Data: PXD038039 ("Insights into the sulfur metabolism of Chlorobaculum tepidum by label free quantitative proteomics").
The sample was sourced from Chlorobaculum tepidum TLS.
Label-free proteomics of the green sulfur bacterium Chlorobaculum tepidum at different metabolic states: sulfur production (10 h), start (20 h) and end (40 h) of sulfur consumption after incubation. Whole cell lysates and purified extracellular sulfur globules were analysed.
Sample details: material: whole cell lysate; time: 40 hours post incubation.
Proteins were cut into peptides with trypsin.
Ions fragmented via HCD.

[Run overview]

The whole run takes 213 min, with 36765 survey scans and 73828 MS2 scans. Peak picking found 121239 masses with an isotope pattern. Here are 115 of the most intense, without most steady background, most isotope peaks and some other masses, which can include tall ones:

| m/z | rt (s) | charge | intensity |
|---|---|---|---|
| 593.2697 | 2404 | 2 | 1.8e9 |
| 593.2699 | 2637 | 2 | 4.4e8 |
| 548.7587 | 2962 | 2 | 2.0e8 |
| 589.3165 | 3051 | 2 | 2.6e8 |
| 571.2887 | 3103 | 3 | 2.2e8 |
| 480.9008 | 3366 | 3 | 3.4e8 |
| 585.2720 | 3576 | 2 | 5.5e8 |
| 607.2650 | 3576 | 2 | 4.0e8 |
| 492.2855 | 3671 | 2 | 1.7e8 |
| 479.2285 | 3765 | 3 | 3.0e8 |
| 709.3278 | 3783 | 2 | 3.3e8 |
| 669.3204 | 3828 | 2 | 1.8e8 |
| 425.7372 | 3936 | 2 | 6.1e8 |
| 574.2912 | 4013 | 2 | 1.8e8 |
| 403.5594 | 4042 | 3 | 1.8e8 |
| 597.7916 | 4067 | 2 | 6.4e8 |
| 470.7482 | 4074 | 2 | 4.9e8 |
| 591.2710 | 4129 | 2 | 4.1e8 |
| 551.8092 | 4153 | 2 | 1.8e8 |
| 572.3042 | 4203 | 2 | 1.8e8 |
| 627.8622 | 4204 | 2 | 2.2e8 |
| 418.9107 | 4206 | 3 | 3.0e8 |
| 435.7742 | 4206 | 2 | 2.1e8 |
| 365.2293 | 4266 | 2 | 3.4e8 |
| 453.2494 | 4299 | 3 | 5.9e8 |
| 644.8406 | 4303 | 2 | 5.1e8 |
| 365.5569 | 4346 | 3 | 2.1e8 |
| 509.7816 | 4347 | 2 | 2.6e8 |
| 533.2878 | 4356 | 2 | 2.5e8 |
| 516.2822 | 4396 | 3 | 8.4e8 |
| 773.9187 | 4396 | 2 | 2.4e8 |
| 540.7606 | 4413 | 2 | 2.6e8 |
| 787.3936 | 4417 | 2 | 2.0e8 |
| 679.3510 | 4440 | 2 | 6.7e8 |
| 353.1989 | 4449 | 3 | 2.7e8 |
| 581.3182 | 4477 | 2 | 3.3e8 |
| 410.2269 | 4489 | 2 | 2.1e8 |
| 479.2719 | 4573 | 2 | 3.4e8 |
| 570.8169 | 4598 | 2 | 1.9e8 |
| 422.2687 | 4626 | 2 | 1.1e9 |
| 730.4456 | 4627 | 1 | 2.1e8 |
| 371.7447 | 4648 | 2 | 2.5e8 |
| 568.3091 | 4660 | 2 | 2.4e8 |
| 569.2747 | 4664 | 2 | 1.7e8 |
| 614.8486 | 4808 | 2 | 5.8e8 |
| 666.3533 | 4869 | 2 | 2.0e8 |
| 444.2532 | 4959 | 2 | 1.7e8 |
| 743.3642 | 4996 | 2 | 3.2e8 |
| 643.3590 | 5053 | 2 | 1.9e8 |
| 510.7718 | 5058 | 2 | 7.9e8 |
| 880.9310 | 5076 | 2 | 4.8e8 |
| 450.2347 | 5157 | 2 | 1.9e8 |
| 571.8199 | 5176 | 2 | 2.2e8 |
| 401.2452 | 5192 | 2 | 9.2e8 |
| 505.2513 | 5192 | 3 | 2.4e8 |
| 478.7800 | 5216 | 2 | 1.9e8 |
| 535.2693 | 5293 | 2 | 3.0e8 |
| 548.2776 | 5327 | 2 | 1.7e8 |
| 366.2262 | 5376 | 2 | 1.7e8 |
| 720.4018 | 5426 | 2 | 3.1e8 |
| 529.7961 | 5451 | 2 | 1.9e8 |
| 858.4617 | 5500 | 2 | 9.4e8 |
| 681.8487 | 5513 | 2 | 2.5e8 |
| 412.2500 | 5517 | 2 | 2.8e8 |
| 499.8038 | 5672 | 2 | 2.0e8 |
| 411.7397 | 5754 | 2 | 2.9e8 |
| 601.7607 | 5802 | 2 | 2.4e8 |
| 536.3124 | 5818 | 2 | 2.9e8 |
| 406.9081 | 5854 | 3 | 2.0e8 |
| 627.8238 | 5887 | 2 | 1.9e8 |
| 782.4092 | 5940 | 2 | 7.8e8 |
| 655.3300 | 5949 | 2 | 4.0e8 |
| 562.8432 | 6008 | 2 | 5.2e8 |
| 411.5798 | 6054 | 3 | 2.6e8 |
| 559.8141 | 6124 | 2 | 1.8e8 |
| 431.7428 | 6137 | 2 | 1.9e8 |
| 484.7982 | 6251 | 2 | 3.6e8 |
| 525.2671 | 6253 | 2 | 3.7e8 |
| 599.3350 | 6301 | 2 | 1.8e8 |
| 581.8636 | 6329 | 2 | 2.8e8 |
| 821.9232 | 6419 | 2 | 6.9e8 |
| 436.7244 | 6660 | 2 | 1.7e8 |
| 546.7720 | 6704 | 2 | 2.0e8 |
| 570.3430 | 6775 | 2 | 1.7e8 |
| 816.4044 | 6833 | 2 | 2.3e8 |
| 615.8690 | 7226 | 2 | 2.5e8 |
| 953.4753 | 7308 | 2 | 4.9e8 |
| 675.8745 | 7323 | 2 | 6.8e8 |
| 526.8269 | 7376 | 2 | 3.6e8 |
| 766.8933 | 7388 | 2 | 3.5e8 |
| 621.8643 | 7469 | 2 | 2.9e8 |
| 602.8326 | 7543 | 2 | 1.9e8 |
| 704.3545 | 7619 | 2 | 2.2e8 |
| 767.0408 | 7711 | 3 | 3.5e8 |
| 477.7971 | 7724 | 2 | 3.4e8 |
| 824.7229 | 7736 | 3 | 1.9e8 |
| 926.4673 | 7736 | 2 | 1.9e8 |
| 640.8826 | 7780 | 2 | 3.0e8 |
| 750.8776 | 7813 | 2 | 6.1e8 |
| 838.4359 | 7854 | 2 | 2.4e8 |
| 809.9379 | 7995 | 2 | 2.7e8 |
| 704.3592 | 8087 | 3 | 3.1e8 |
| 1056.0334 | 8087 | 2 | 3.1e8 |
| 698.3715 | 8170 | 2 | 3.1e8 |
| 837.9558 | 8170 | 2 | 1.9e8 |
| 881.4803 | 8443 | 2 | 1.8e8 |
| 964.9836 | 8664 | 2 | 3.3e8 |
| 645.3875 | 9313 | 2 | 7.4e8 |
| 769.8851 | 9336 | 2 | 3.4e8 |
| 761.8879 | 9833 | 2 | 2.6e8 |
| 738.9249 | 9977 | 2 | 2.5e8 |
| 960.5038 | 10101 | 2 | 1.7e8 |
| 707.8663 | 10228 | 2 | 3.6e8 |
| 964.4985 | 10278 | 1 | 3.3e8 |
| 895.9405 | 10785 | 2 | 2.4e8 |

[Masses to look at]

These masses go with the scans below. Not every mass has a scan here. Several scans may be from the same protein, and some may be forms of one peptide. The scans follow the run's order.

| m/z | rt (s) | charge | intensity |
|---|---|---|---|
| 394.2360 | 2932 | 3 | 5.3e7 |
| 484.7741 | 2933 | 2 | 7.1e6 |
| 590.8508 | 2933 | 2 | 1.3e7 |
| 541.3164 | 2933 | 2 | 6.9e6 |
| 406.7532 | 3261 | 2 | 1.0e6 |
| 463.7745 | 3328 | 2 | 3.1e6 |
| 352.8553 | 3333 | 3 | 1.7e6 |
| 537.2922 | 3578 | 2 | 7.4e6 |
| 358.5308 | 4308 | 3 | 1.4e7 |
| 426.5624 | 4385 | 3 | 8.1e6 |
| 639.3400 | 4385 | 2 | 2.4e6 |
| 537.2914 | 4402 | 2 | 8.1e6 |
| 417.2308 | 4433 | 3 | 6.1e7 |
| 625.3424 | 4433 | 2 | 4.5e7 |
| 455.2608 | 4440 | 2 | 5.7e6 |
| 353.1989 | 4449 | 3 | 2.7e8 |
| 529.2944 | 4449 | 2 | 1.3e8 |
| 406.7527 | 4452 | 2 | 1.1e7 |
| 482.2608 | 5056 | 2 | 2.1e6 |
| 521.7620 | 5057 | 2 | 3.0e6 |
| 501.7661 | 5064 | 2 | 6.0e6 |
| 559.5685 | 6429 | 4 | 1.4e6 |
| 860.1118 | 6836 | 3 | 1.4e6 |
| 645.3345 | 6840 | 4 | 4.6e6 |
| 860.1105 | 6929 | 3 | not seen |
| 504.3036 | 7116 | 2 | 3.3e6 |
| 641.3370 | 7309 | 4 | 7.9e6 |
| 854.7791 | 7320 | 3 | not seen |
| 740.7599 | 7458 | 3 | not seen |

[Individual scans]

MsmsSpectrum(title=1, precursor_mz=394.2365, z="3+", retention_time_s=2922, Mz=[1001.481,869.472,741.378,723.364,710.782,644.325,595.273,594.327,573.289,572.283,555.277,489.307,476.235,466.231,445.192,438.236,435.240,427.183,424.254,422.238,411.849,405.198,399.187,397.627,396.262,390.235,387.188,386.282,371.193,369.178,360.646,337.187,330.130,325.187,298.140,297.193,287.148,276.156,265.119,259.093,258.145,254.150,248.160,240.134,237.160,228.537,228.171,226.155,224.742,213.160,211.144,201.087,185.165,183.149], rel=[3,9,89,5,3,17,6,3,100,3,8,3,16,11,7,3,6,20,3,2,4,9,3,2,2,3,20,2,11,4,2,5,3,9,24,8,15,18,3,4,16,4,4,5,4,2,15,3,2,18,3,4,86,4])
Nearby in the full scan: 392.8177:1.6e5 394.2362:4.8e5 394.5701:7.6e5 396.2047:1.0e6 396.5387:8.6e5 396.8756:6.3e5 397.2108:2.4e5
Proposed sequence: VIVKPAPAEEK
How sure: confident
Other possibilities: none in contention
Protein: Co-chaperonin GroES (groES, Q8KF03)
Ions assigned: y5+ at 573.289, y7+ at 741.378, a2+ at 185.165, internal PAE at 298.140, internal PAEE at 427.183, y3-H2O+ at 387.188, y2+ at 276.156, b2+ at 213.160, y6+ at 644.325, y4+ at 476.235, y2-H2O+ at 258.145, internal VK at 228.171, y5++ at 287.148, internal PAPAE at 466.231, y7++ at 371.193, y3+ at 405.198, y8+ at 869.472, internal KPA at 297.193, y5-H2O+ at 555.277, y8++ at 435.240, internal PAPAEE at 595.273, internal APA at 240.134, y7-H2O+ at 723.364, internal PAPA at 337.187, internal EE at 259.093, internal AE at 201.087, internal APAE at 369.178, internal KP at 226.155, internal AEE at 330.130, internal VKPA at 396.262

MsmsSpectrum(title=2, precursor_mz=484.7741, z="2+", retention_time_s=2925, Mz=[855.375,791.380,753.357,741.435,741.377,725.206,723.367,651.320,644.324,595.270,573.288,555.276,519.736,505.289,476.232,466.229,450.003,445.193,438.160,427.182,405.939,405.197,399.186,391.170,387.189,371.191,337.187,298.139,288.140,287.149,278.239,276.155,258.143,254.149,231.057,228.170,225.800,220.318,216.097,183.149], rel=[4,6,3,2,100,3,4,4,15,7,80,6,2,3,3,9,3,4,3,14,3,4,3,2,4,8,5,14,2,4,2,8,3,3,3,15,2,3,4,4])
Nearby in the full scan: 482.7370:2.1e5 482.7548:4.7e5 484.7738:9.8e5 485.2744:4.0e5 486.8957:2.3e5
Against scan 1, this peptide measures about 212.15 Da lighter. The two peak together, so the shorter may have broken off the longer in the ion source. Recurring here: scan 1's y2+, y3+, y4+, y5+, y5++, y6+, y7+ and y7++.
Proposed sequence: VKPAPAEEK
How sure: confident
Other possibilities: none in contention
Protein: Co-chaperonin GroES (groES, Q8KF03)
Ions assigned: y7+ at 741.377, y5+ at 573.288, b2+ at 228.170, y6+ at 644.324, internal PAEE at 427.182, internal PAE at 298.139, internal PAPAE at 466.229, y2+ at 276.155, y7++ at 371.191, internal PAPAEE at 595.270, y5-H2O+ at 555.276, internal PAPA at 337.187, y3-H2O+ at 387.189, y3+ at 405.197, y7-H2O+ at 723.367, y5++ at 287.149, y2-H2O+ at 258.143, y4+ at 476.232

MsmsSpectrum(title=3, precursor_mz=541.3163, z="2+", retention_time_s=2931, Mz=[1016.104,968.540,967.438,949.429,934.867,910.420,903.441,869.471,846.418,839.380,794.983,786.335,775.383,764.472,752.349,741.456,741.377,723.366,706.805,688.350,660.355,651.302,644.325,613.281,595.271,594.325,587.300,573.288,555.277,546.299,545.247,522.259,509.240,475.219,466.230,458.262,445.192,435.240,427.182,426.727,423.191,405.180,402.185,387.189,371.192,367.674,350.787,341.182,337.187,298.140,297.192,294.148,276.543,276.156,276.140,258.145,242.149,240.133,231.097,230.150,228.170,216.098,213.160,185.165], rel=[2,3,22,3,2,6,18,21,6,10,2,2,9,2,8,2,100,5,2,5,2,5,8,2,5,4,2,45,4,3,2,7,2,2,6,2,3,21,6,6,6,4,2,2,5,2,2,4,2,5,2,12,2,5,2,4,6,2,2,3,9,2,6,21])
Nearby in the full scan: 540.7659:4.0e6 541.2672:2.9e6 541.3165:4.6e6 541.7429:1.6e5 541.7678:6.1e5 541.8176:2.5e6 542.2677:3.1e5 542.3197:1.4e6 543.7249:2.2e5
Relative to scan 1, this peptide measures about 99.07 Da lighter. The two peak together, so the shorter may have broken off the longer in the ion source. The peaks in common include that scan's y2+, y5+, y6+, y7+, y7++, y8+ and y8++.
Proposed sequence: IVKPAPAEEK
How sure: confident
Other possibilities: none in contention
Protein: Co-chaperonin GroES (groES, Q8KF03)
Ions assigned: y7+ at 741.377, y5+ at 573.288, a2+ at 185.165, y8+ at 869.471, y8++ at 435.240, internal VK at 228.170, y6+ at 644.325, b2+ at 213.160, y8-NH3++ at 426.727, internal PAPAE at 466.230, internal PAEE at 427.182, y2+ at 276.156, internal PAPAEE at 595.271, internal PAE at 298.140, y7-H2O+ at 723.366, y7++ at 371.192, y5-H2O+ at 555.277, y2-H2O+ at 258.145, y9+ at 968.540, internal KPA at 297.192, y3-H2O+ at 387.189, internal PAPA at 337.187, internal APA at 240.133

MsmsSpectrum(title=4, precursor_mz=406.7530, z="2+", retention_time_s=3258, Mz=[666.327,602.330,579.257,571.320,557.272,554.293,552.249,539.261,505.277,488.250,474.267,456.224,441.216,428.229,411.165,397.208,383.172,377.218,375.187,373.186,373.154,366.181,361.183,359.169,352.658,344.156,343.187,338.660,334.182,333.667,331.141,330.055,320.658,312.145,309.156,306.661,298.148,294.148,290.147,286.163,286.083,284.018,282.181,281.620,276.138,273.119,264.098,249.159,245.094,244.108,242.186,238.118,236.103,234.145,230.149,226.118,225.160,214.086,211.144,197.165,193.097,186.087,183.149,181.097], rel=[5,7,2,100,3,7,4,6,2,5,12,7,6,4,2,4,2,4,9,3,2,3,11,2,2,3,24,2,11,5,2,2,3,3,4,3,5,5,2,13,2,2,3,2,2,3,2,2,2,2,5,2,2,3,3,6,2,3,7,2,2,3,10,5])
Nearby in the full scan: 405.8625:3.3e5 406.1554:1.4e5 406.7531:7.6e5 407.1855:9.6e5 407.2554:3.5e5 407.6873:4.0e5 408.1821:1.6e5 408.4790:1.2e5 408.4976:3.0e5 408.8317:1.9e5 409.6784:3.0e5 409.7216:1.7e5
Proposed sequence: LKPLADR
How sure: fairly confident
Other possibilities: none in contention
Protein: Co-chaperonin GroES (groES, Q8KF03)
Ions assigned: y5+ at 571.320, y5++ at 286.163, y4+ at 474.267, y3+ at 361.183, internal PL-CO at 183.149, y5-NH3+ at 554.293, internal PL at 211.144, b2+ at 242.186, internal PLAD at 397.208, internal PLA at 282.181, y3-NH3+ at 344.156, y2-NH3+ at 273.119, b2-NH3+ at 225.160, y2+ at 290.147

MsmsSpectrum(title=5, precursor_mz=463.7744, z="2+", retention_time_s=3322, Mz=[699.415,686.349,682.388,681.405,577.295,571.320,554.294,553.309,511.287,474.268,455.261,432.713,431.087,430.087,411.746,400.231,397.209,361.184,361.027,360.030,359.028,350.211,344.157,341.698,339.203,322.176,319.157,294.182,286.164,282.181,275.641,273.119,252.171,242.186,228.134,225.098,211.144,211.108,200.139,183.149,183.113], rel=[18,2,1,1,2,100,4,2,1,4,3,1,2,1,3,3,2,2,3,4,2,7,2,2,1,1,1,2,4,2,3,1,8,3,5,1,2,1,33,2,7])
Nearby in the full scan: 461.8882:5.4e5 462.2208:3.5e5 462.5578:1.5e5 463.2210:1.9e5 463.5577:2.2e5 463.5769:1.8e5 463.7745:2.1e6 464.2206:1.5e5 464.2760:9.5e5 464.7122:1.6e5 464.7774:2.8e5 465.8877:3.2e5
Against scan 4, this peptide measures about 114.04 Da heavier. The peaks in common include scan 4's y3+, y4+, y5+ and y5++.
Proposed sequence: NLKPLADR
How sure: confident
Other possibilities: none in contention
Protein: Co-chaperonin GroES (groES, Q8KF03)
Ions assigned: y5+ at 571.320, a2+ at 200.139, y6+ at 699.415, y6++ at 350.211, b2+ at 228.134, y5++ at 286.164, y4+ at 474.268, y5-NH3+ at 554.294, internal LK at 242.186, p-NH3++ at 455.261, internal PL at 211.144, y3+ at 361.184, y6-NH3++ at 341.698, y3-NH3+ at 344.157, internal PLAD at 397.209, internal PL-CO at 183.149, internal PLA at 282.181, y5-H2O+ at 553.309, y2-NH3+ at 273.119, b2-NH3+ at 211.108, y6-NH3+ at 682.388, b3-NH3+ at 339.203, y6-H2O+ at 681.405

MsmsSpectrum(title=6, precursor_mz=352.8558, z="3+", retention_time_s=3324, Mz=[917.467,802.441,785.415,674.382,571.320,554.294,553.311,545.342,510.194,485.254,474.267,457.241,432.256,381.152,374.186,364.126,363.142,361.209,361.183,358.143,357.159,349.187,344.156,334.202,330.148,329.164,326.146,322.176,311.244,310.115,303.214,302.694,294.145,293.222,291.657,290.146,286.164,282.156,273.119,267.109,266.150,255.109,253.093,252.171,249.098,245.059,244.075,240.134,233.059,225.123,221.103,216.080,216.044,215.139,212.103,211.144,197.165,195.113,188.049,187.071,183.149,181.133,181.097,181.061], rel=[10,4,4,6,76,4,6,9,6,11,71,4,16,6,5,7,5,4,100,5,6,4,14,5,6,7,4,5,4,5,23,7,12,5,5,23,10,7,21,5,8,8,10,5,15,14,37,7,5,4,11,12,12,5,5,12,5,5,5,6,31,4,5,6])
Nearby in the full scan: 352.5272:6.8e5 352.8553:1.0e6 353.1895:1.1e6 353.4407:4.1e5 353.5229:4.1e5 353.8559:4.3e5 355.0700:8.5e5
Relative to scan 5, this peptide measures about 130.01 Da heavier. Recurring here: scan 5's y3+, y4+, y5+ and y5++. Shifted by that mass: that scan's b2+ to 358.143 (b3+ here).
Proposed sequence: M[+15.9949]N[-17.0265]LKPLADR
How sure: leaning
Other possibilities: none in contention
Protein: Co-chaperonin GroES (groES, Q8KF03), if the peptide is right
Ions assigned: y3+ at 361.183, y5+ at 571.320, y4+ at 474.267, internal PL-CO at 183.149, y2+ at 290.146, y2-NH3+ at 273.119, b2+ at 245.059, y3-NH3+ at 344.156, b3-CH4SO+ at 294.145, internal PL at 211.144, y5++ at 286.164, a3+ at 330.148, b2-CH4SO+ at 181.061, y5-H2O+ at 553.311, internal AD at 187.071, y3++ at 181.097, b3+ at 358.143, y5-NH3+ at 554.294, y4-NH3+ at 457.241

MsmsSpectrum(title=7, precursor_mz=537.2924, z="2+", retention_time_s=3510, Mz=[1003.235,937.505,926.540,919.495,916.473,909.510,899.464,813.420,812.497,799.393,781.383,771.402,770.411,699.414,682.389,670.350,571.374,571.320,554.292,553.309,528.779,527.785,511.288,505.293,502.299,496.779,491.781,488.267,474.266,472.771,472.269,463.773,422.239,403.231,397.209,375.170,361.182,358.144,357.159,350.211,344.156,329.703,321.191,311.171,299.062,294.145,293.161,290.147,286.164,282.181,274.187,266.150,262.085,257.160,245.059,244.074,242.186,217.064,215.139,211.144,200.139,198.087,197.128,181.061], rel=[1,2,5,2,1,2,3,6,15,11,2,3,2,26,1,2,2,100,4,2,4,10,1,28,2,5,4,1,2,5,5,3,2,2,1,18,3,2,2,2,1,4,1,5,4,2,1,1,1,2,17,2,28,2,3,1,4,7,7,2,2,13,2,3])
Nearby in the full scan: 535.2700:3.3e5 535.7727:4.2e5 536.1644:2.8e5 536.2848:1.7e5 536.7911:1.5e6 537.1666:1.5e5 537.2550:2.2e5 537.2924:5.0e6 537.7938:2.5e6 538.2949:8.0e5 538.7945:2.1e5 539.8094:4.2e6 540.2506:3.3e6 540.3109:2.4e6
Against scan 5, this peptide measures about 147.04 Da heavier. The peaks in common include scan 5's y3+, y4+, y5+, y5++, y6+ and y6++. Moved by the same mass: scan 5's b2+ to 375.170 (b3+ here).
Proposed sequence: M[+15.9949]NLKPLADR
How sure: confident
Other possibilities: none in contention
Protein: Co-chaperonin GroES (groES, Q8KF03)
Ions assigned: y5+ at 571.320, b2+ at 262.085, p-CH4SO++ at 505.293, y6+ at 699.414, b3+ at 375.170, y7+ at 812.497, b2-CH4SO+ at 198.087, b3-CH4SO+ at 311.171, y8+ at 926.540, y5-NH3+ at 554.292, p-NH3++ at 528.779, internal LK at 242.186, y3+ at 361.182, b8+ at 899.464, b2-NH3+ at 245.059, y8++ at 463.773, y6++ at 350.211, y4+ at 474.266, b3-NH3+ at 358.144, b3-H2O+ at 357.159, internal PL at 211.144, internal PLA at 282.181, y5-H2O+ at 553.309, y8-NH3+ at 909.510, y2+ at 290.147, b2-H2O+ at 244.074, internal PLAD at 397.209, y6-NH3+ at 682.389, y5++ at 286.164, y3-NH3+ at 344.156

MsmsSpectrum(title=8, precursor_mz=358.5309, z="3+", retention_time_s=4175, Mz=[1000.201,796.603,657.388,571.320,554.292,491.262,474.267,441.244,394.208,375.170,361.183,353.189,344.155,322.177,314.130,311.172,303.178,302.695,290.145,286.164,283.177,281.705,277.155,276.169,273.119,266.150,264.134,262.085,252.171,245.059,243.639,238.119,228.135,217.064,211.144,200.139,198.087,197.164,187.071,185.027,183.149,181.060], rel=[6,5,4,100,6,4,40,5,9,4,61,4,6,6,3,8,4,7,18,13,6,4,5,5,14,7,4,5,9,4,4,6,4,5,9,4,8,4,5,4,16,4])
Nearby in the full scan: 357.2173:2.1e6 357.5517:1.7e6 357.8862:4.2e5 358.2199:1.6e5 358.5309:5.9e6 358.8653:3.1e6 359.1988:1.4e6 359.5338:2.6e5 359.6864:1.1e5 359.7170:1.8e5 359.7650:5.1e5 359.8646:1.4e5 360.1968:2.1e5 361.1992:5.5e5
Same neutral mass as scan 7, at another charge, but 11 min later. The peaks in common include that scan's b2+, b3+, y2+, y3+, y4+, y5+ and y5++.
Proposed sequence: M[+15.9949]NLKPLADR
How sure: confident
Other possibilities: none in contention
Protein: Co-chaperonin GroES (groES, Q8KF03)
Ions assigned: y5+ at 571.320, y3+ at 361.183, y4+ at 474.267, y2+ at 290.145, internal PL-CO at 183.149, y2-NH3+ at 273.119, y5++ at 286.164, internal PL at 211.144, b3-CH4SO+ at 311.172, b2-CH4SO+ at 198.087, y3-NH3+ at 344.155, y5-NH3+ at 554.292, y5-H2O++ at 277.155, b2+ at 262.085, internal AD at 187.071, b3+ at 375.170, b2-NH3+ at 245.059, internal NL-CO at 200.139, internal NL at 228.135

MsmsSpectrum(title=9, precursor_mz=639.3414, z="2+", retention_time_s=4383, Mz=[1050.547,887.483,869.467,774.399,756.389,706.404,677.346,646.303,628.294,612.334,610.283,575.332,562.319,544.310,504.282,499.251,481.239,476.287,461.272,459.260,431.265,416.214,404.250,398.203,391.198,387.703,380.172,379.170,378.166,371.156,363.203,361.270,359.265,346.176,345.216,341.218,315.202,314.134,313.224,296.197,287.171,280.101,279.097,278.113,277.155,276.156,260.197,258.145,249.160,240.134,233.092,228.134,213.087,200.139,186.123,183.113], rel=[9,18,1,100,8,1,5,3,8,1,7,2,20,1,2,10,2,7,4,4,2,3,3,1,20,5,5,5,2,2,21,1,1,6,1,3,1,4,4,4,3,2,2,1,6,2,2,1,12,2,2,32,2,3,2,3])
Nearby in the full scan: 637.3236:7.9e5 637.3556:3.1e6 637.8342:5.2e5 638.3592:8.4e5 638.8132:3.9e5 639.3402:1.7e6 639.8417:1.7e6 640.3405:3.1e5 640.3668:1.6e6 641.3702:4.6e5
Proposed sequence: GGLYIPDTGKEK
How sure: confident
Other possibilities: none in contention
Protein: Co-chaperonin GroES (groES, Q8KF03)
Ions assigned: y7+ at 774.399, b3+ at 228.134, a4+ at 363.203, b4+ at 391.198, y5+ at 562.319, y8+ at 887.483, internal LY-CO at 249.160, internal PDTGK at 499.251, y9+ at 1050.547, y7-H2O+ at 756.389, internal PDTGKE at 628.294, a5+ at 476.287, internal LY at 277.155, y6+ at 677.346, y7++ at 387.703, internal PDT at 314.134, y4+ at 461.272, y3+ at 404.250, internal TGK at 287.171, a3+ at 200.139, internal TGKE at 416.214, internal PD at 213.087, internal GK at 186.123, internal PDTG at 371.156, y2+ at 276.156, b5+ at 504.282, y8-H2O+ at 869.467, y2-H2O+ at 258.145, y5-H2O+ at 544.310

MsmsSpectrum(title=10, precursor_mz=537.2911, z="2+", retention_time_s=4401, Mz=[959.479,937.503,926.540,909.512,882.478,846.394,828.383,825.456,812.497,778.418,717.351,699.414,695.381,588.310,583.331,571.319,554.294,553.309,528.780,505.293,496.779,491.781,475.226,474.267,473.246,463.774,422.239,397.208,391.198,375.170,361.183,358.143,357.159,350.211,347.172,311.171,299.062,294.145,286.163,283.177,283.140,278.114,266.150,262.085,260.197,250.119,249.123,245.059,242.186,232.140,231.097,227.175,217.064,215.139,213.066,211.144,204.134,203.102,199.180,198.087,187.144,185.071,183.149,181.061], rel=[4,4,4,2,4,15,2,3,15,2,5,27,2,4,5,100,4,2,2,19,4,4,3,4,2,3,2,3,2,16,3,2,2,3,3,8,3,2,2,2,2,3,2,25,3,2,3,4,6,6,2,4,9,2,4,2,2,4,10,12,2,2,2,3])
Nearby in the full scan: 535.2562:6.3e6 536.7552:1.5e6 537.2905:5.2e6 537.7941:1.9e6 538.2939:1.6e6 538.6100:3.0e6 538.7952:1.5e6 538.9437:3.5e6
Same precursor as scan 7, but 15 min later. Shared peaks include that scan's y4+, y5+, y5++, y6+, y6++, y7+, y8+ and y8++.
Proposed sequence: M[+15.9949]NLKPLADR
How sure: confident
Other possibilities: none in contention
Protein: Co-chaperonin GroES (groES, Q8KF03)
Ions assigned: y5+ at 571.319, y6+ at 699.414, b2+ at 262.085, p-CH4SO++ at 505.293, b3+ at 375.170, y7+ at 812.497, b2-CH4SO+ at 198.087, b3-CH4SO+ at 311.171, internal LK at 242.186, y8+ at 926.540, y5-NH3+ at 554.294, y4+ at 474.267, b2-NH3+ at 245.059, y3+ at 361.183, internal PLAD at 397.208, a3+ at 347.172, y6++ at 350.211, y8++ at 463.774, y5-H2O+ at 553.309, internal PL at 211.144, b3-NH3+ at 358.143, y8-NH3+ at 909.512, b3-H2O+ at 357.159, internal PL-CO at 183.149, y5++ at 286.163, p-NH3++ at 528.780

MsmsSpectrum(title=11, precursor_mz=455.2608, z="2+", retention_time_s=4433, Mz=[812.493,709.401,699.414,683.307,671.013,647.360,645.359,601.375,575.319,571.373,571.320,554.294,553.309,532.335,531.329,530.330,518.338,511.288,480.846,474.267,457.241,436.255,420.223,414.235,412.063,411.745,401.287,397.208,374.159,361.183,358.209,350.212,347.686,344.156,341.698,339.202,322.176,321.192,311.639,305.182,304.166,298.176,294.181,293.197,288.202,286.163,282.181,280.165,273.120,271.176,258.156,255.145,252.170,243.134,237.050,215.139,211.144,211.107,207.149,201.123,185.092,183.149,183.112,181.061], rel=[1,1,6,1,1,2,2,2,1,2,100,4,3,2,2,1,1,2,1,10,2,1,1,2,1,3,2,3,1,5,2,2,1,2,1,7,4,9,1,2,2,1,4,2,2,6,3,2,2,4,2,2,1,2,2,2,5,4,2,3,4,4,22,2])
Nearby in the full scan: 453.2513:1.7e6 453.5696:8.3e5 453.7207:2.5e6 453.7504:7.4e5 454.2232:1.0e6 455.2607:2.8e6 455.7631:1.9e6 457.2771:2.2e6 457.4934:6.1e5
Compared with scan 5, this peptide measures about 17.03 Da lighter. The peaks in common include that scan's y3+, y4+, y5+, y5++, y6+ and y6++. Moved by the same mass: that scan's b2+ to 211.107.
Proposed sequence: N[-17.0265]LKPLADR
How sure: fairly confident
Other possibilities: none in contention
Protein: Co-chaperonin GroES (groES, Q8KF03)
Ions assigned: y5+ at 571.320, a2+ at 183.112, y4+ at 474.267, b3-H2O+ at 321.192, b3+ at 339.202, y6+ at 699.414, y5++ at 286.163, y3+ at 361.183, internal PL at 211.144, y5-NH3+ at 554.294, internal PL-CO at 183.149, b3-NH3+ at 322.176, b2+ at 211.107, internal PLAD at 397.208, internal PLA at 282.181, y5-H2O+ at 553.309, y4-NH3+ at 457.241, y3-NH3+ at 344.156, b5-H2O+ at 531.329, y2-NH3+ at 273.120, y6++ at 350.212, b4+ at 436.255, y7+ at 812.493, y6-NH3++ at 341.698

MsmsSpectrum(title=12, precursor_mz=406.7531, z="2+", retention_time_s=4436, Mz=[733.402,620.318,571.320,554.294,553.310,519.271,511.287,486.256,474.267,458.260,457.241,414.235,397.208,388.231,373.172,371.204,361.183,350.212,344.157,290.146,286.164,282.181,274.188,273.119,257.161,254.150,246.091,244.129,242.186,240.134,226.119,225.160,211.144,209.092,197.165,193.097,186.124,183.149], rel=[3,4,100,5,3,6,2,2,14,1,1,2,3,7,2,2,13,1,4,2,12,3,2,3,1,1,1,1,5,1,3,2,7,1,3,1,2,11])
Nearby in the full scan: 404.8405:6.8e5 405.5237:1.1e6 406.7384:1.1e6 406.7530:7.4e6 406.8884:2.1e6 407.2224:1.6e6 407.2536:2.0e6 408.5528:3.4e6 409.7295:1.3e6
The same precursor as scan 4, but 20 min later. Recurring here: that scan's b2+, y2+, y3+, y4+, y5+ and y5++.
Proposed sequence: LKPLADR
How sure: confident
Other possibilities: none in contention
Protein: Co-chaperonin GroES (groES, Q8KF03)
Ions assigned: y5+ at 571.320, y4+ at 474.267, y3+ at 361.183, y5++ at 286.164, internal PL-CO at 183.149, internal PL at 211.144, y5-NH3+ at 554.294, b2+ at 242.186, y3-NH3+ at 344.157, internal PLA at 282.181, internal PLAD at 397.208, y5-H2O+ at 553.310, y2-NH3+ at 273.119, b2-NH3+ at 225.160, y2+ at 290.146, y6++ at 350.212, y4-NH3+ at 457.241

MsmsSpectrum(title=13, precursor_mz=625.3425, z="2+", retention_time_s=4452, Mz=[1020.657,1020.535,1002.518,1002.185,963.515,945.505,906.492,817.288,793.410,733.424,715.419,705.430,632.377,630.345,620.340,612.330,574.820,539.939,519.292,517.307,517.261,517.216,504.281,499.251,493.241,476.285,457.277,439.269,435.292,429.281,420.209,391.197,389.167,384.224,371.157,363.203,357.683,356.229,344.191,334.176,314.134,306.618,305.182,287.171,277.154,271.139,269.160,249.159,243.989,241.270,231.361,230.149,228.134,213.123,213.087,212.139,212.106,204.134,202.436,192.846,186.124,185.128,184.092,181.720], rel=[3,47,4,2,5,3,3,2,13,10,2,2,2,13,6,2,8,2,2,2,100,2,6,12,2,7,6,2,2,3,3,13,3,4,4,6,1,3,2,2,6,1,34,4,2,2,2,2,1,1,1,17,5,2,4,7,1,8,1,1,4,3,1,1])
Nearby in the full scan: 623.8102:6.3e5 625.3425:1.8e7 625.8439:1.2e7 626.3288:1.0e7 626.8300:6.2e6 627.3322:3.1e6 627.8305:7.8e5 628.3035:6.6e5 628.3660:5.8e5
Proposed sequence: TKGGLYIPDTGK
How sure: confident
Other possibilities: none in contention
Protein: Co-chaperonin GroES (groES, Q8KF03)
Ions assigned: y5+ at 517.261, y10+ at 1020.535, y3+ at 305.182, b2+ at 230.149, internal GGLY at 391.197, y6+ at 630.345, y7+ at 793.410, y5-H2O+ at 499.251, b7+ at 733.424, y11++ at 574.820, y2+ at 204.134, b2-H2O+ at 212.139, b5+ at 457.277, b6+ at 620.340, internal PDT at 314.134, y9+ at 963.515, internal GGL at 228.134, internal PD at 213.087, internal PDTG at 371.157, y10-H2O+ at 1002.518, y2-H2O+ at 186.124, b3+ at 287.171, y8+ at 906.492, a5+ at 429.281, b9+ at 945.505, y4+ at 420.209, internal KGGL at 356.229, b7-H2O+ at 715.419, internal GLY at 334.176, internal LY at 277.154, b5-H2O+ at 439.269, b2-NH3+ at 213.123, a7+ at 705.430, y6-H2O+ at 612.330, internal LY-CO at 249.159, b3-H2O+ at 269.160, b4+ at 344.191

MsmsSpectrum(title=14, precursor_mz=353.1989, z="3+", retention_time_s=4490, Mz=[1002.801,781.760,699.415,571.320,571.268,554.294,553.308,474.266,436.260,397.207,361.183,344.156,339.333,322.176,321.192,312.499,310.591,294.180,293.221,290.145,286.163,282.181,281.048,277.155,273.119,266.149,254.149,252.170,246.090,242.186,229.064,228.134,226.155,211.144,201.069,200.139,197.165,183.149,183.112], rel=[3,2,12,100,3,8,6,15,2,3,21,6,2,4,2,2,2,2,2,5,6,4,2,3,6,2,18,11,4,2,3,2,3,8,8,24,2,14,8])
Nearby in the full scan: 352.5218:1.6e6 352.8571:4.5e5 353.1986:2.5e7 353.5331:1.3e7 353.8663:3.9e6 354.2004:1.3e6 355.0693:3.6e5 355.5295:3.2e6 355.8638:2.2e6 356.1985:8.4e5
Against scan 10, this peptide measures about 15.99 Da lighter. The peaks in common include that scan's y3+, y4+, y5+, y5++ and y6+. Shifted by that mass: that scan's b2+ to 246.090.
Proposed sequence: MNLKPLADR
How sure: confident
Other possibilities: none in contention
Protein: Co-chaperonin GroES (groES, Q8KF03)
Ions assigned: y5+ at 571.320, internal NL-CO at 200.139, y3+ at 361.183, y4+ at 474.266, internal PL-CO at 183.149, y6+ at 699.415, internal PL at 211.144, y5-NH3+ at 554.294, y2-NH3+ at 273.119, y5-H2O+ at 553.308, y5++ at 286.163, y3-NH3+ at 344.156, y2+ at 290.145, internal PLA at 282.181, b2+ at 246.090, internal PLAD at 397.207, y5-H2O++ at 277.155, b2-NH3+ at 229.064, internal KP at 226.155, internal LK at 242.186, internal NL at 228.134

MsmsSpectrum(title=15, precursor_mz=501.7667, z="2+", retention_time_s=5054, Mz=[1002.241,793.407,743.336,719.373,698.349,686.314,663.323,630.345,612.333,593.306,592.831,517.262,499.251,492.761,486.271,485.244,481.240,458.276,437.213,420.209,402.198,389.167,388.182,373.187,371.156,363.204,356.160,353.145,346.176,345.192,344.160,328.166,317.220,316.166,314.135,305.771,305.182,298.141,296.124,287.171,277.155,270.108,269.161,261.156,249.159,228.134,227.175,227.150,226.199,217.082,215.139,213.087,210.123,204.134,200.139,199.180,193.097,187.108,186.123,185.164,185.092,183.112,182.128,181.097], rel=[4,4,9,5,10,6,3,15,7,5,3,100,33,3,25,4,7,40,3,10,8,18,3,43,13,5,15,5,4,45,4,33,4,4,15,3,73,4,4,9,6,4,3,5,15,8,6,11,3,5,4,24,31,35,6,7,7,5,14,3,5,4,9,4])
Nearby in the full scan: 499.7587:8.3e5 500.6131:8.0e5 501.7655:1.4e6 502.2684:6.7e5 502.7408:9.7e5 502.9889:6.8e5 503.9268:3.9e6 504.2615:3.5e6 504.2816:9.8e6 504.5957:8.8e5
Proposed sequence: not identified

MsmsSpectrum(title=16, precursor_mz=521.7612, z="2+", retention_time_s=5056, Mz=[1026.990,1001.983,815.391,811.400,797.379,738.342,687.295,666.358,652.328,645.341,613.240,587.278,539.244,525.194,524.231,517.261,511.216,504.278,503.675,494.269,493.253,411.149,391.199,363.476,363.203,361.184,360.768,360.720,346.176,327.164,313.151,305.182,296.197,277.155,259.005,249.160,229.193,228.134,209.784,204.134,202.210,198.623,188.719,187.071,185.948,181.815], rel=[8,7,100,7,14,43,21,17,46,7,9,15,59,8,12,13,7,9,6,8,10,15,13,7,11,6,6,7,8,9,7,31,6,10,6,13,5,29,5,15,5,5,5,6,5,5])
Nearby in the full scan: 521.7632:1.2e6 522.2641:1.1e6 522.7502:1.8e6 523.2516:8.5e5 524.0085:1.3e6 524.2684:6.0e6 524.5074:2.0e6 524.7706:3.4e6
Compared with scan 13, the neutral mass is about 207.16 Da lighter. Recurring here: that scan's y2+ and y3+. Moved by the same mass: that scan's b9+ to 738.342 (b7+ here).
Proposed sequence: GGLYIPDTGK and a sodium ion in place of a proton (+21.982 Da), position not fixed by the fragments
How sure: fairly confident
Other possibilities: none in contention
Protein: Co-chaperonin GroES (groES, Q8KF03)
Ions assigned: y7+ at 815.391, y5+ at 539.244, y6+ at 652.328, b7+ at 738.342, y3+ at 305.182, b3+ at 228.134, y2+ at 204.134, y7-H2O+ at 797.379, internal LY-CO at 249.160, b4+ at 391.199, a4+ at 363.203, internal LY at 277.155, y9++ at 493.253, b5+ at 504.278, internal YIPD[+21.9819] at 511.216

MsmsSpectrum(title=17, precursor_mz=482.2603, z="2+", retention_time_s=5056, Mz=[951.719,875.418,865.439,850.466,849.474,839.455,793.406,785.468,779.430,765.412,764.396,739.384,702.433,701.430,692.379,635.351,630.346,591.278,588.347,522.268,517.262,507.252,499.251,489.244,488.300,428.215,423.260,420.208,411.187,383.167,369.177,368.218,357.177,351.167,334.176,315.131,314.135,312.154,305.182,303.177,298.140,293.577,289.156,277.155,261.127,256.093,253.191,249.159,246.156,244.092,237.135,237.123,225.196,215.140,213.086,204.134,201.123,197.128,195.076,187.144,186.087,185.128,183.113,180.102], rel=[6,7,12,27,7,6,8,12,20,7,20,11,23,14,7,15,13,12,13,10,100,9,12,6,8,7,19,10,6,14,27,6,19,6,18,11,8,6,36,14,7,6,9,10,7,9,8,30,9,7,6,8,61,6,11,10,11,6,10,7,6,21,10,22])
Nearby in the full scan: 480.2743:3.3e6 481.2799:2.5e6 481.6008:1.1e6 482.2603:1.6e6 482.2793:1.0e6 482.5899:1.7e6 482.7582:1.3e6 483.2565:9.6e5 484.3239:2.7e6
Against scan 13, the neutral mass is about 286.16 Da lighter. Shared peaks include that scan's y2+, y3+, y4+, y5+, y6+ and y7+. Moved by the same mass: scan 13's b6+ to 334.176 (b3+ here).
Proposed sequence: GLYIPDTGK
How sure: confident
Other possibilities: none in contention
Protein: Co-chaperonin GroES (groES, Q8KF03)
Ions assigned: y5+ at 517.262, y3+ at 305.182, b3+ at 334.176, y6+ at 630.346, y5-H2O+ at 499.251, y4+ at 420.208, y2+ at 204.134, internal PDT at 314.135, y7+ at 793.406

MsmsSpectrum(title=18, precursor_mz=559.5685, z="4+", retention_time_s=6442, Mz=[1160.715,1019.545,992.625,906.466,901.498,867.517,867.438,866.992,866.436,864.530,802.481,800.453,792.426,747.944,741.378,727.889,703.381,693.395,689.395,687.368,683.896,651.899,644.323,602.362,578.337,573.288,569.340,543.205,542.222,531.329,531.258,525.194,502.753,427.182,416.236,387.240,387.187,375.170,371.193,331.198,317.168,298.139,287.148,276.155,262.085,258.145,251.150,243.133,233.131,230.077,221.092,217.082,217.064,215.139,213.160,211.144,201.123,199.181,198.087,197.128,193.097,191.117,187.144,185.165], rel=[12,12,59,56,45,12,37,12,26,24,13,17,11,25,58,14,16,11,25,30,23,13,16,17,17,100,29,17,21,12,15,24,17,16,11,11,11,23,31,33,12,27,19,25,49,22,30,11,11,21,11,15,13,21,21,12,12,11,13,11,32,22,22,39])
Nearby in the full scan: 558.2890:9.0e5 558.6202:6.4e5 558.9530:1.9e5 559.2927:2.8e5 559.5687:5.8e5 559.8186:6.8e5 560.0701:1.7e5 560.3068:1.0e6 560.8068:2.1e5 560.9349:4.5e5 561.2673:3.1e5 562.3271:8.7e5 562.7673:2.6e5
Relative to scan 1, the neutral mass is about 1054.56 Da heavier. Shared peaks include that scan's y2+, y5+, y5++, y6+, y7+ and y7++.
Proposed sequence: M[+15.9949]NLKPLADRVIVKPAPAEEK
How sure: fairly confident
Other possibilities: none in contention
Protein: Co-chaperonin GroES (groES, Q8KF03)
Ions assigned: y5+ at 573.288, y7+ at 741.378, b2+ at 262.085, y7++ at 371.193, internal PAE at 298.139, b13++ at 747.944, y2+ at 276.155, b12++ at 683.896, b3+ at 375.170, y2-H2O+ at 258.145, y5++ at 287.148, y16+++ at 578.337, y6+ at 644.323, internal PAEE at 427.182, b2-CH4SO+ at 198.087, b4-H2O++ at 243.133, y3-H2O+ at 387.187
Likely also present: AFTIQIDPSK [z=2] - y3+ at 331.198, y6+ at 687.368, y7+ at 800.453, y8+ at 901.498

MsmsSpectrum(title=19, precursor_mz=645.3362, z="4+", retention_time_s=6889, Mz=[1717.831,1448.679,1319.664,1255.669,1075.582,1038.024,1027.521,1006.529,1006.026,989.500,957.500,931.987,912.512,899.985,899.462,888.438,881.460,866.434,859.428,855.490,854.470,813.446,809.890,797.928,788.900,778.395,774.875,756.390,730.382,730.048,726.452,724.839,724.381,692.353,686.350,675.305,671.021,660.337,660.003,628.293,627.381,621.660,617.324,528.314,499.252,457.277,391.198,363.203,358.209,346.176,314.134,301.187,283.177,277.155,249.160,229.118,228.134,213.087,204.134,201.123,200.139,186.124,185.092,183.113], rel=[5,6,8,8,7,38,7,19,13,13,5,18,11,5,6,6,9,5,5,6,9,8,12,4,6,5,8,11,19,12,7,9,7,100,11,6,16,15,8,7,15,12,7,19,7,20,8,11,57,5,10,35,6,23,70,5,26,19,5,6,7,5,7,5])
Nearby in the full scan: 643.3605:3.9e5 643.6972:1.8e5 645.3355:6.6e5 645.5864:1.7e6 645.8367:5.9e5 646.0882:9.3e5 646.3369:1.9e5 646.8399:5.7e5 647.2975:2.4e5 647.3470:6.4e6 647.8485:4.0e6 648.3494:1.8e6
Against scan 9, this peptide measures about 1300.65 Da heavier. Recurring here: scan 9's b3+ and b4+. Shifted by that mass, divided by the ion's charge: scan 9's y7++ to 1038.024 (y20++ here).
Proposed sequence: GGLYIPDTGKEKPM[+15.9949]YGEVVAVGPGK
How sure: confident
Other possibilities: none in contention
Protein: Co-chaperonin GroES (groES, Q8KF03)
Ions assigned: y20+++ at 692.353, internal LY-CO at 249.160, y4+ at 358.209, y20++ at 1038.024, y3+ at 301.187, b3+ at 228.134, internal LY at 277.155, y5+ at 457.277, y20-CH4SO++ M+1 at 1006.529, y6+ at 528.314, internal PD at 213.087, y21+++ M+1 at 730.382, y18++ at 931.987, y13++ at 660.337, y7+ at 627.381, y19++ at 989.500, y20-CH4SO++ at 1006.026, y21+++ at 730.048, y18+++ at 621.660, a4+ at 363.203, y10+ at 912.512, internal PDT at 314.134, y17++ at 881.460, b4+ at 391.198, y19+++ at 660.003, y13+ at 1319.664, y13-CH4SO+ at 1255.669, y11+ at 1075.582, internal PD-CO at 185.092, y14++ at 724.381, a3+ at 200.139, y8+ at 726.452, internal PDTGKE at 628.293, internal PDTGK at 499.252, y15++ at 788.900, y9+ at 855.490, internal EV-CO at 201.123, y3-H2O+ at 283.177, y2-H2O+ at 186.124, y18-CH4SO++ at 899.985, y2+ at 204.134, internal EV at 229.118, y19-CH4SO++ at 957.500

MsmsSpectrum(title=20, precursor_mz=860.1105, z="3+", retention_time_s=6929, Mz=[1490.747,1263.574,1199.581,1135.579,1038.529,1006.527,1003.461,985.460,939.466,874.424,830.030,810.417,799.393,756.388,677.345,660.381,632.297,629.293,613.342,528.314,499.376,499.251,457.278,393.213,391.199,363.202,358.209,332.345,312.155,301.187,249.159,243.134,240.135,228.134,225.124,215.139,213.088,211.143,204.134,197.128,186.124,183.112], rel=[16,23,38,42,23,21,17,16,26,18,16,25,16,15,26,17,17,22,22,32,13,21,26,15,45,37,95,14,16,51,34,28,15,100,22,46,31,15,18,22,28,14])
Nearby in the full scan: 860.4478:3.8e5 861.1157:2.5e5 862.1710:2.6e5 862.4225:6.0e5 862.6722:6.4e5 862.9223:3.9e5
The same neutral mass as scan 19, at another charge. The peaks in common include that scan's b3+, b4+, y2+, y3+, y4+, y5+ and y6+.
Proposed sequence: GGLYIPDTGKEKPM[+15.9949]YGEVVAVGPGK
How sure: fairly confident
Other possibilities: none in contention
Protein: Co-chaperonin GroES (groES, Q8KF03)
Ions assigned: b3+ at 228.134, y4+ at 358.209, y3+ at 301.187, b4+ at 391.199, a4+ at 363.202, y6+ at 528.314, y2-H2O+ at 186.124, y5+ at 457.278, internal PDTGK at 499.251, y2+ at 204.134, b9+ at 874.424, b8-H2O+ at 799.393

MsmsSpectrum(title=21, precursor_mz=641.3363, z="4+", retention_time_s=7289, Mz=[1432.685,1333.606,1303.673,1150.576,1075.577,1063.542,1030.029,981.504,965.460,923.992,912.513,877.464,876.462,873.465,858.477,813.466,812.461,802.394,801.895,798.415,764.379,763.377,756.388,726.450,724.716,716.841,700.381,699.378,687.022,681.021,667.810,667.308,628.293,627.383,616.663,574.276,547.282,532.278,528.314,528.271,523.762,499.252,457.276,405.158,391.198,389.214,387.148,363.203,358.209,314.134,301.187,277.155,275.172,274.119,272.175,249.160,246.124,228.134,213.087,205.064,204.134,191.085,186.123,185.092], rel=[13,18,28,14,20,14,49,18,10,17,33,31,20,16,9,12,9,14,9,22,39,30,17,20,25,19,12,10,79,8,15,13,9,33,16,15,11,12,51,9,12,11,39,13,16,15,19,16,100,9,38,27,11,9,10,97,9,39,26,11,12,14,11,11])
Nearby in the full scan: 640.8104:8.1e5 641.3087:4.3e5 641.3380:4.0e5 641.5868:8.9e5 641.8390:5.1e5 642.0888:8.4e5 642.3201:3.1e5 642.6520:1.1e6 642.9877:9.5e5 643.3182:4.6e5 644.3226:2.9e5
Relative to scan 20, this peptide measures about 15.99 Da lighter. Recurring here: scan 20's b3+, b4+, y2+, y3+, y4+, y5+ and y6+.
Proposed sequence: GGLYIPDTGKEKPMYGEVVAVGPGK
How sure: confident
Other possibilities: none in contention
Protein: Co-chaperonin GroES (groES, Q8KF03)
Ions assigned: y4+ at 358.209, internal LY-CO at 249.160, y20+++ at 687.022, y6+ at 528.314, y20++ at 1030.029, y5+ at 457.276, b3+ at 228.134, y3+ at 301.187, y10+ at 912.513, y7+ at 627.383, y13+ at 1303.673, internal LY at 277.155, internal PD at 213.087, y21+++ at 724.716, y11+ at 1075.577, y8+ at 726.450, y19++ at 981.504, y18++ at 923.992, b4+ at 391.198, a4+ at 363.203, y17++ at 873.465, y2+ at 204.134, internal PD-CO at 185.092, y2-H2O+ at 186.123, internal PDTGK at 499.252, internal PDTGKE at 628.293, internal PDT at 314.134

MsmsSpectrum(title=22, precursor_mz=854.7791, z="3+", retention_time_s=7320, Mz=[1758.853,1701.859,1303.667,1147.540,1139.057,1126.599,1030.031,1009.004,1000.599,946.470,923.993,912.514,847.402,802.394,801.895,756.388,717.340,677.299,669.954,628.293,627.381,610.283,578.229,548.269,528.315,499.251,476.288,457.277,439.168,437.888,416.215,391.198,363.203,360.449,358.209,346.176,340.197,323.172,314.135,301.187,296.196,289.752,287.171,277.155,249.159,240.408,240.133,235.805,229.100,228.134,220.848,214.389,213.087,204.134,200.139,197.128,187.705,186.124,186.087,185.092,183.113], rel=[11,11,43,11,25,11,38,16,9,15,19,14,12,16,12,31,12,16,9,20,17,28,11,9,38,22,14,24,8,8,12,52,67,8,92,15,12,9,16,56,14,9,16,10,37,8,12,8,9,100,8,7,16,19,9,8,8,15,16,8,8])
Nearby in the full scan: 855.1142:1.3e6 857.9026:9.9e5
Same neutral mass as scan 21, at another charge. The peaks in common include scan 21's y4+, y5+, y6+, y7+, y10+, y13+, y18++ and y20++.
Proposed sequence: GGLYIPDTGKEKPMYGEVVAVGPGK
How sure: confident
Other possibilities: none in contention
Protein: Co-chaperonin GroES (groES, Q8KF03)
Ions assigned: b3+ at 228.134, y4+ at 358.209, a4+ at 363.203, y3+ at 301.187, b4+ at 391.198, y13+ at 1303.667, y6+ at 528.315, y20++ at 1030.031, internal LY-CO at 249.159, y5+ at 457.277, internal PDTGK at 499.251, internal PDTGKE at 628.293, y18++ at 923.993, y2+ at 204.134, y7+ at 627.381, internal PD at 213.087, internal PMYGEV at 677.299, b19-H2O++ at 1009.004, internal TGK at 287.171, internal PDT at 314.135, y2-H2O+ at 186.124, y10+ at 912.514, internal TGKE at 416.215, y4-H2O+ at 340.197, internal PMYGE at 578.229, internal LY at 277.155, a3+ at 200.139, internal PM at 229.100, internal PD-CO at 185.092

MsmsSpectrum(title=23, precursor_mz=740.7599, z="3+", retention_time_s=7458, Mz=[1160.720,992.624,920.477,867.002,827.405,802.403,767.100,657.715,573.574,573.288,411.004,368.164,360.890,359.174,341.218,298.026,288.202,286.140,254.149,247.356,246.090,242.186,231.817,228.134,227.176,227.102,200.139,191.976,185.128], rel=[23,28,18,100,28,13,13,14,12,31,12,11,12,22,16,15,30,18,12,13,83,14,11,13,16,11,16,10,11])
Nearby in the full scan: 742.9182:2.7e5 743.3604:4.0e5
Proposed sequence: MNLKPLADRVIVKPAPAEEK via the M+1 peak
How sure: tentative
Other possibilities: none in contention
Protein: Co-chaperonin GroES (groES, Q8KF03), if the peptide is right
Ions assigned: y16++ at 867.002, b2+ at 246.090, y5+ at 573.288, b3+ at 359.174

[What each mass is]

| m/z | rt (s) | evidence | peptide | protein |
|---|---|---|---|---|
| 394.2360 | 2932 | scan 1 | VIVKPAPAEEK | groES |
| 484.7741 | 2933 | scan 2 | VKPAPAEEK | groES |
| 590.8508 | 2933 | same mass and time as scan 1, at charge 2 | VIVKPAPAEEK | groES |
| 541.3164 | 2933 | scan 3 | IVKPAPAEEK | groES |
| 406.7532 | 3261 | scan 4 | LKPLADR | groES |
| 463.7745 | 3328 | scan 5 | NLKPLADR | groES |
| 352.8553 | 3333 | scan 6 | M[+15.9949]N[-17.0265]LKPLADR (uncertain) | groES, if the peptide is right |
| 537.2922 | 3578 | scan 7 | M[+15.9949]NLKPLADR | groES |
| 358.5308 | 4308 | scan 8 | M[+15.9949]NLKPLADR | groES |
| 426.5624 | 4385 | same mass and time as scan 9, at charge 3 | GGLYIPDTGKEK | groES |
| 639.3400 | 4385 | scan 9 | GGLYIPDTGKEK | groES |
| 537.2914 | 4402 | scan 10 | M[+15.9949]NLKPLADR | groES |
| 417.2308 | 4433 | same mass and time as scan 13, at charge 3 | TKGGLYIPDTGK | groES |
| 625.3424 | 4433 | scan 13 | TKGGLYIPDTGK | groES |
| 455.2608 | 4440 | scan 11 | N[-17.0265]LKPLADR | groES |
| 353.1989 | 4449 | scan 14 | MNLKPLADR | groES |
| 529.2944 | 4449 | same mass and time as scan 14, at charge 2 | MNLKPLADR | groES |
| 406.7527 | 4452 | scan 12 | LKPLADR | groES |
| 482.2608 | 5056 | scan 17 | GLYIPDTGK | groES |
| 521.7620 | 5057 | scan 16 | GGLYIPDTGK with a sodium ion in place of a proton (+21.982 Da) (unlocalised) | groES |
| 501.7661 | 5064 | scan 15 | not assigned | - |
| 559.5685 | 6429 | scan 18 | M[+15.9949]NLKPLADRVIVKPAPAEEK | groES |
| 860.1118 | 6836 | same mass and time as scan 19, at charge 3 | GGLYIPDTGKEKPM[+15.9949]YGEVVAVGPGK | groES |
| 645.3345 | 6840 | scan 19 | GGLYIPDTGKEKPM[+15.9949]YGEVVAVGPGK | groES |
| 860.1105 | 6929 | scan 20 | GGLYIPDTGKEKPM[+15.9949]YGEVVAVGPGK | groES |
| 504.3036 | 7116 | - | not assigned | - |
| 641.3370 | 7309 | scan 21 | GGLYIPDTGKEKPMYGEVVAVGPGK | groES |
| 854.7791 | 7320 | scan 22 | GGLYIPDTGKEKPMYGEVVAVGPGK | groES |
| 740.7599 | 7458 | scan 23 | MNLKPLADRVIVKPAPAEEK via the M+1 peak (uncertain) | groES, if the peptide is right |

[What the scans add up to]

- Scans 1, 2, 3, 4, 5, 7, 8, 9, 10, 11, 12, 13, 14, 16, 17, 18, 19, 20, 21 and 22: 12 peptides of Co-chaperonin GroES (groES, Q8KF03). These scans cover residues 1-47 of its 95 residues. Scans 6 and 23 may belong here too.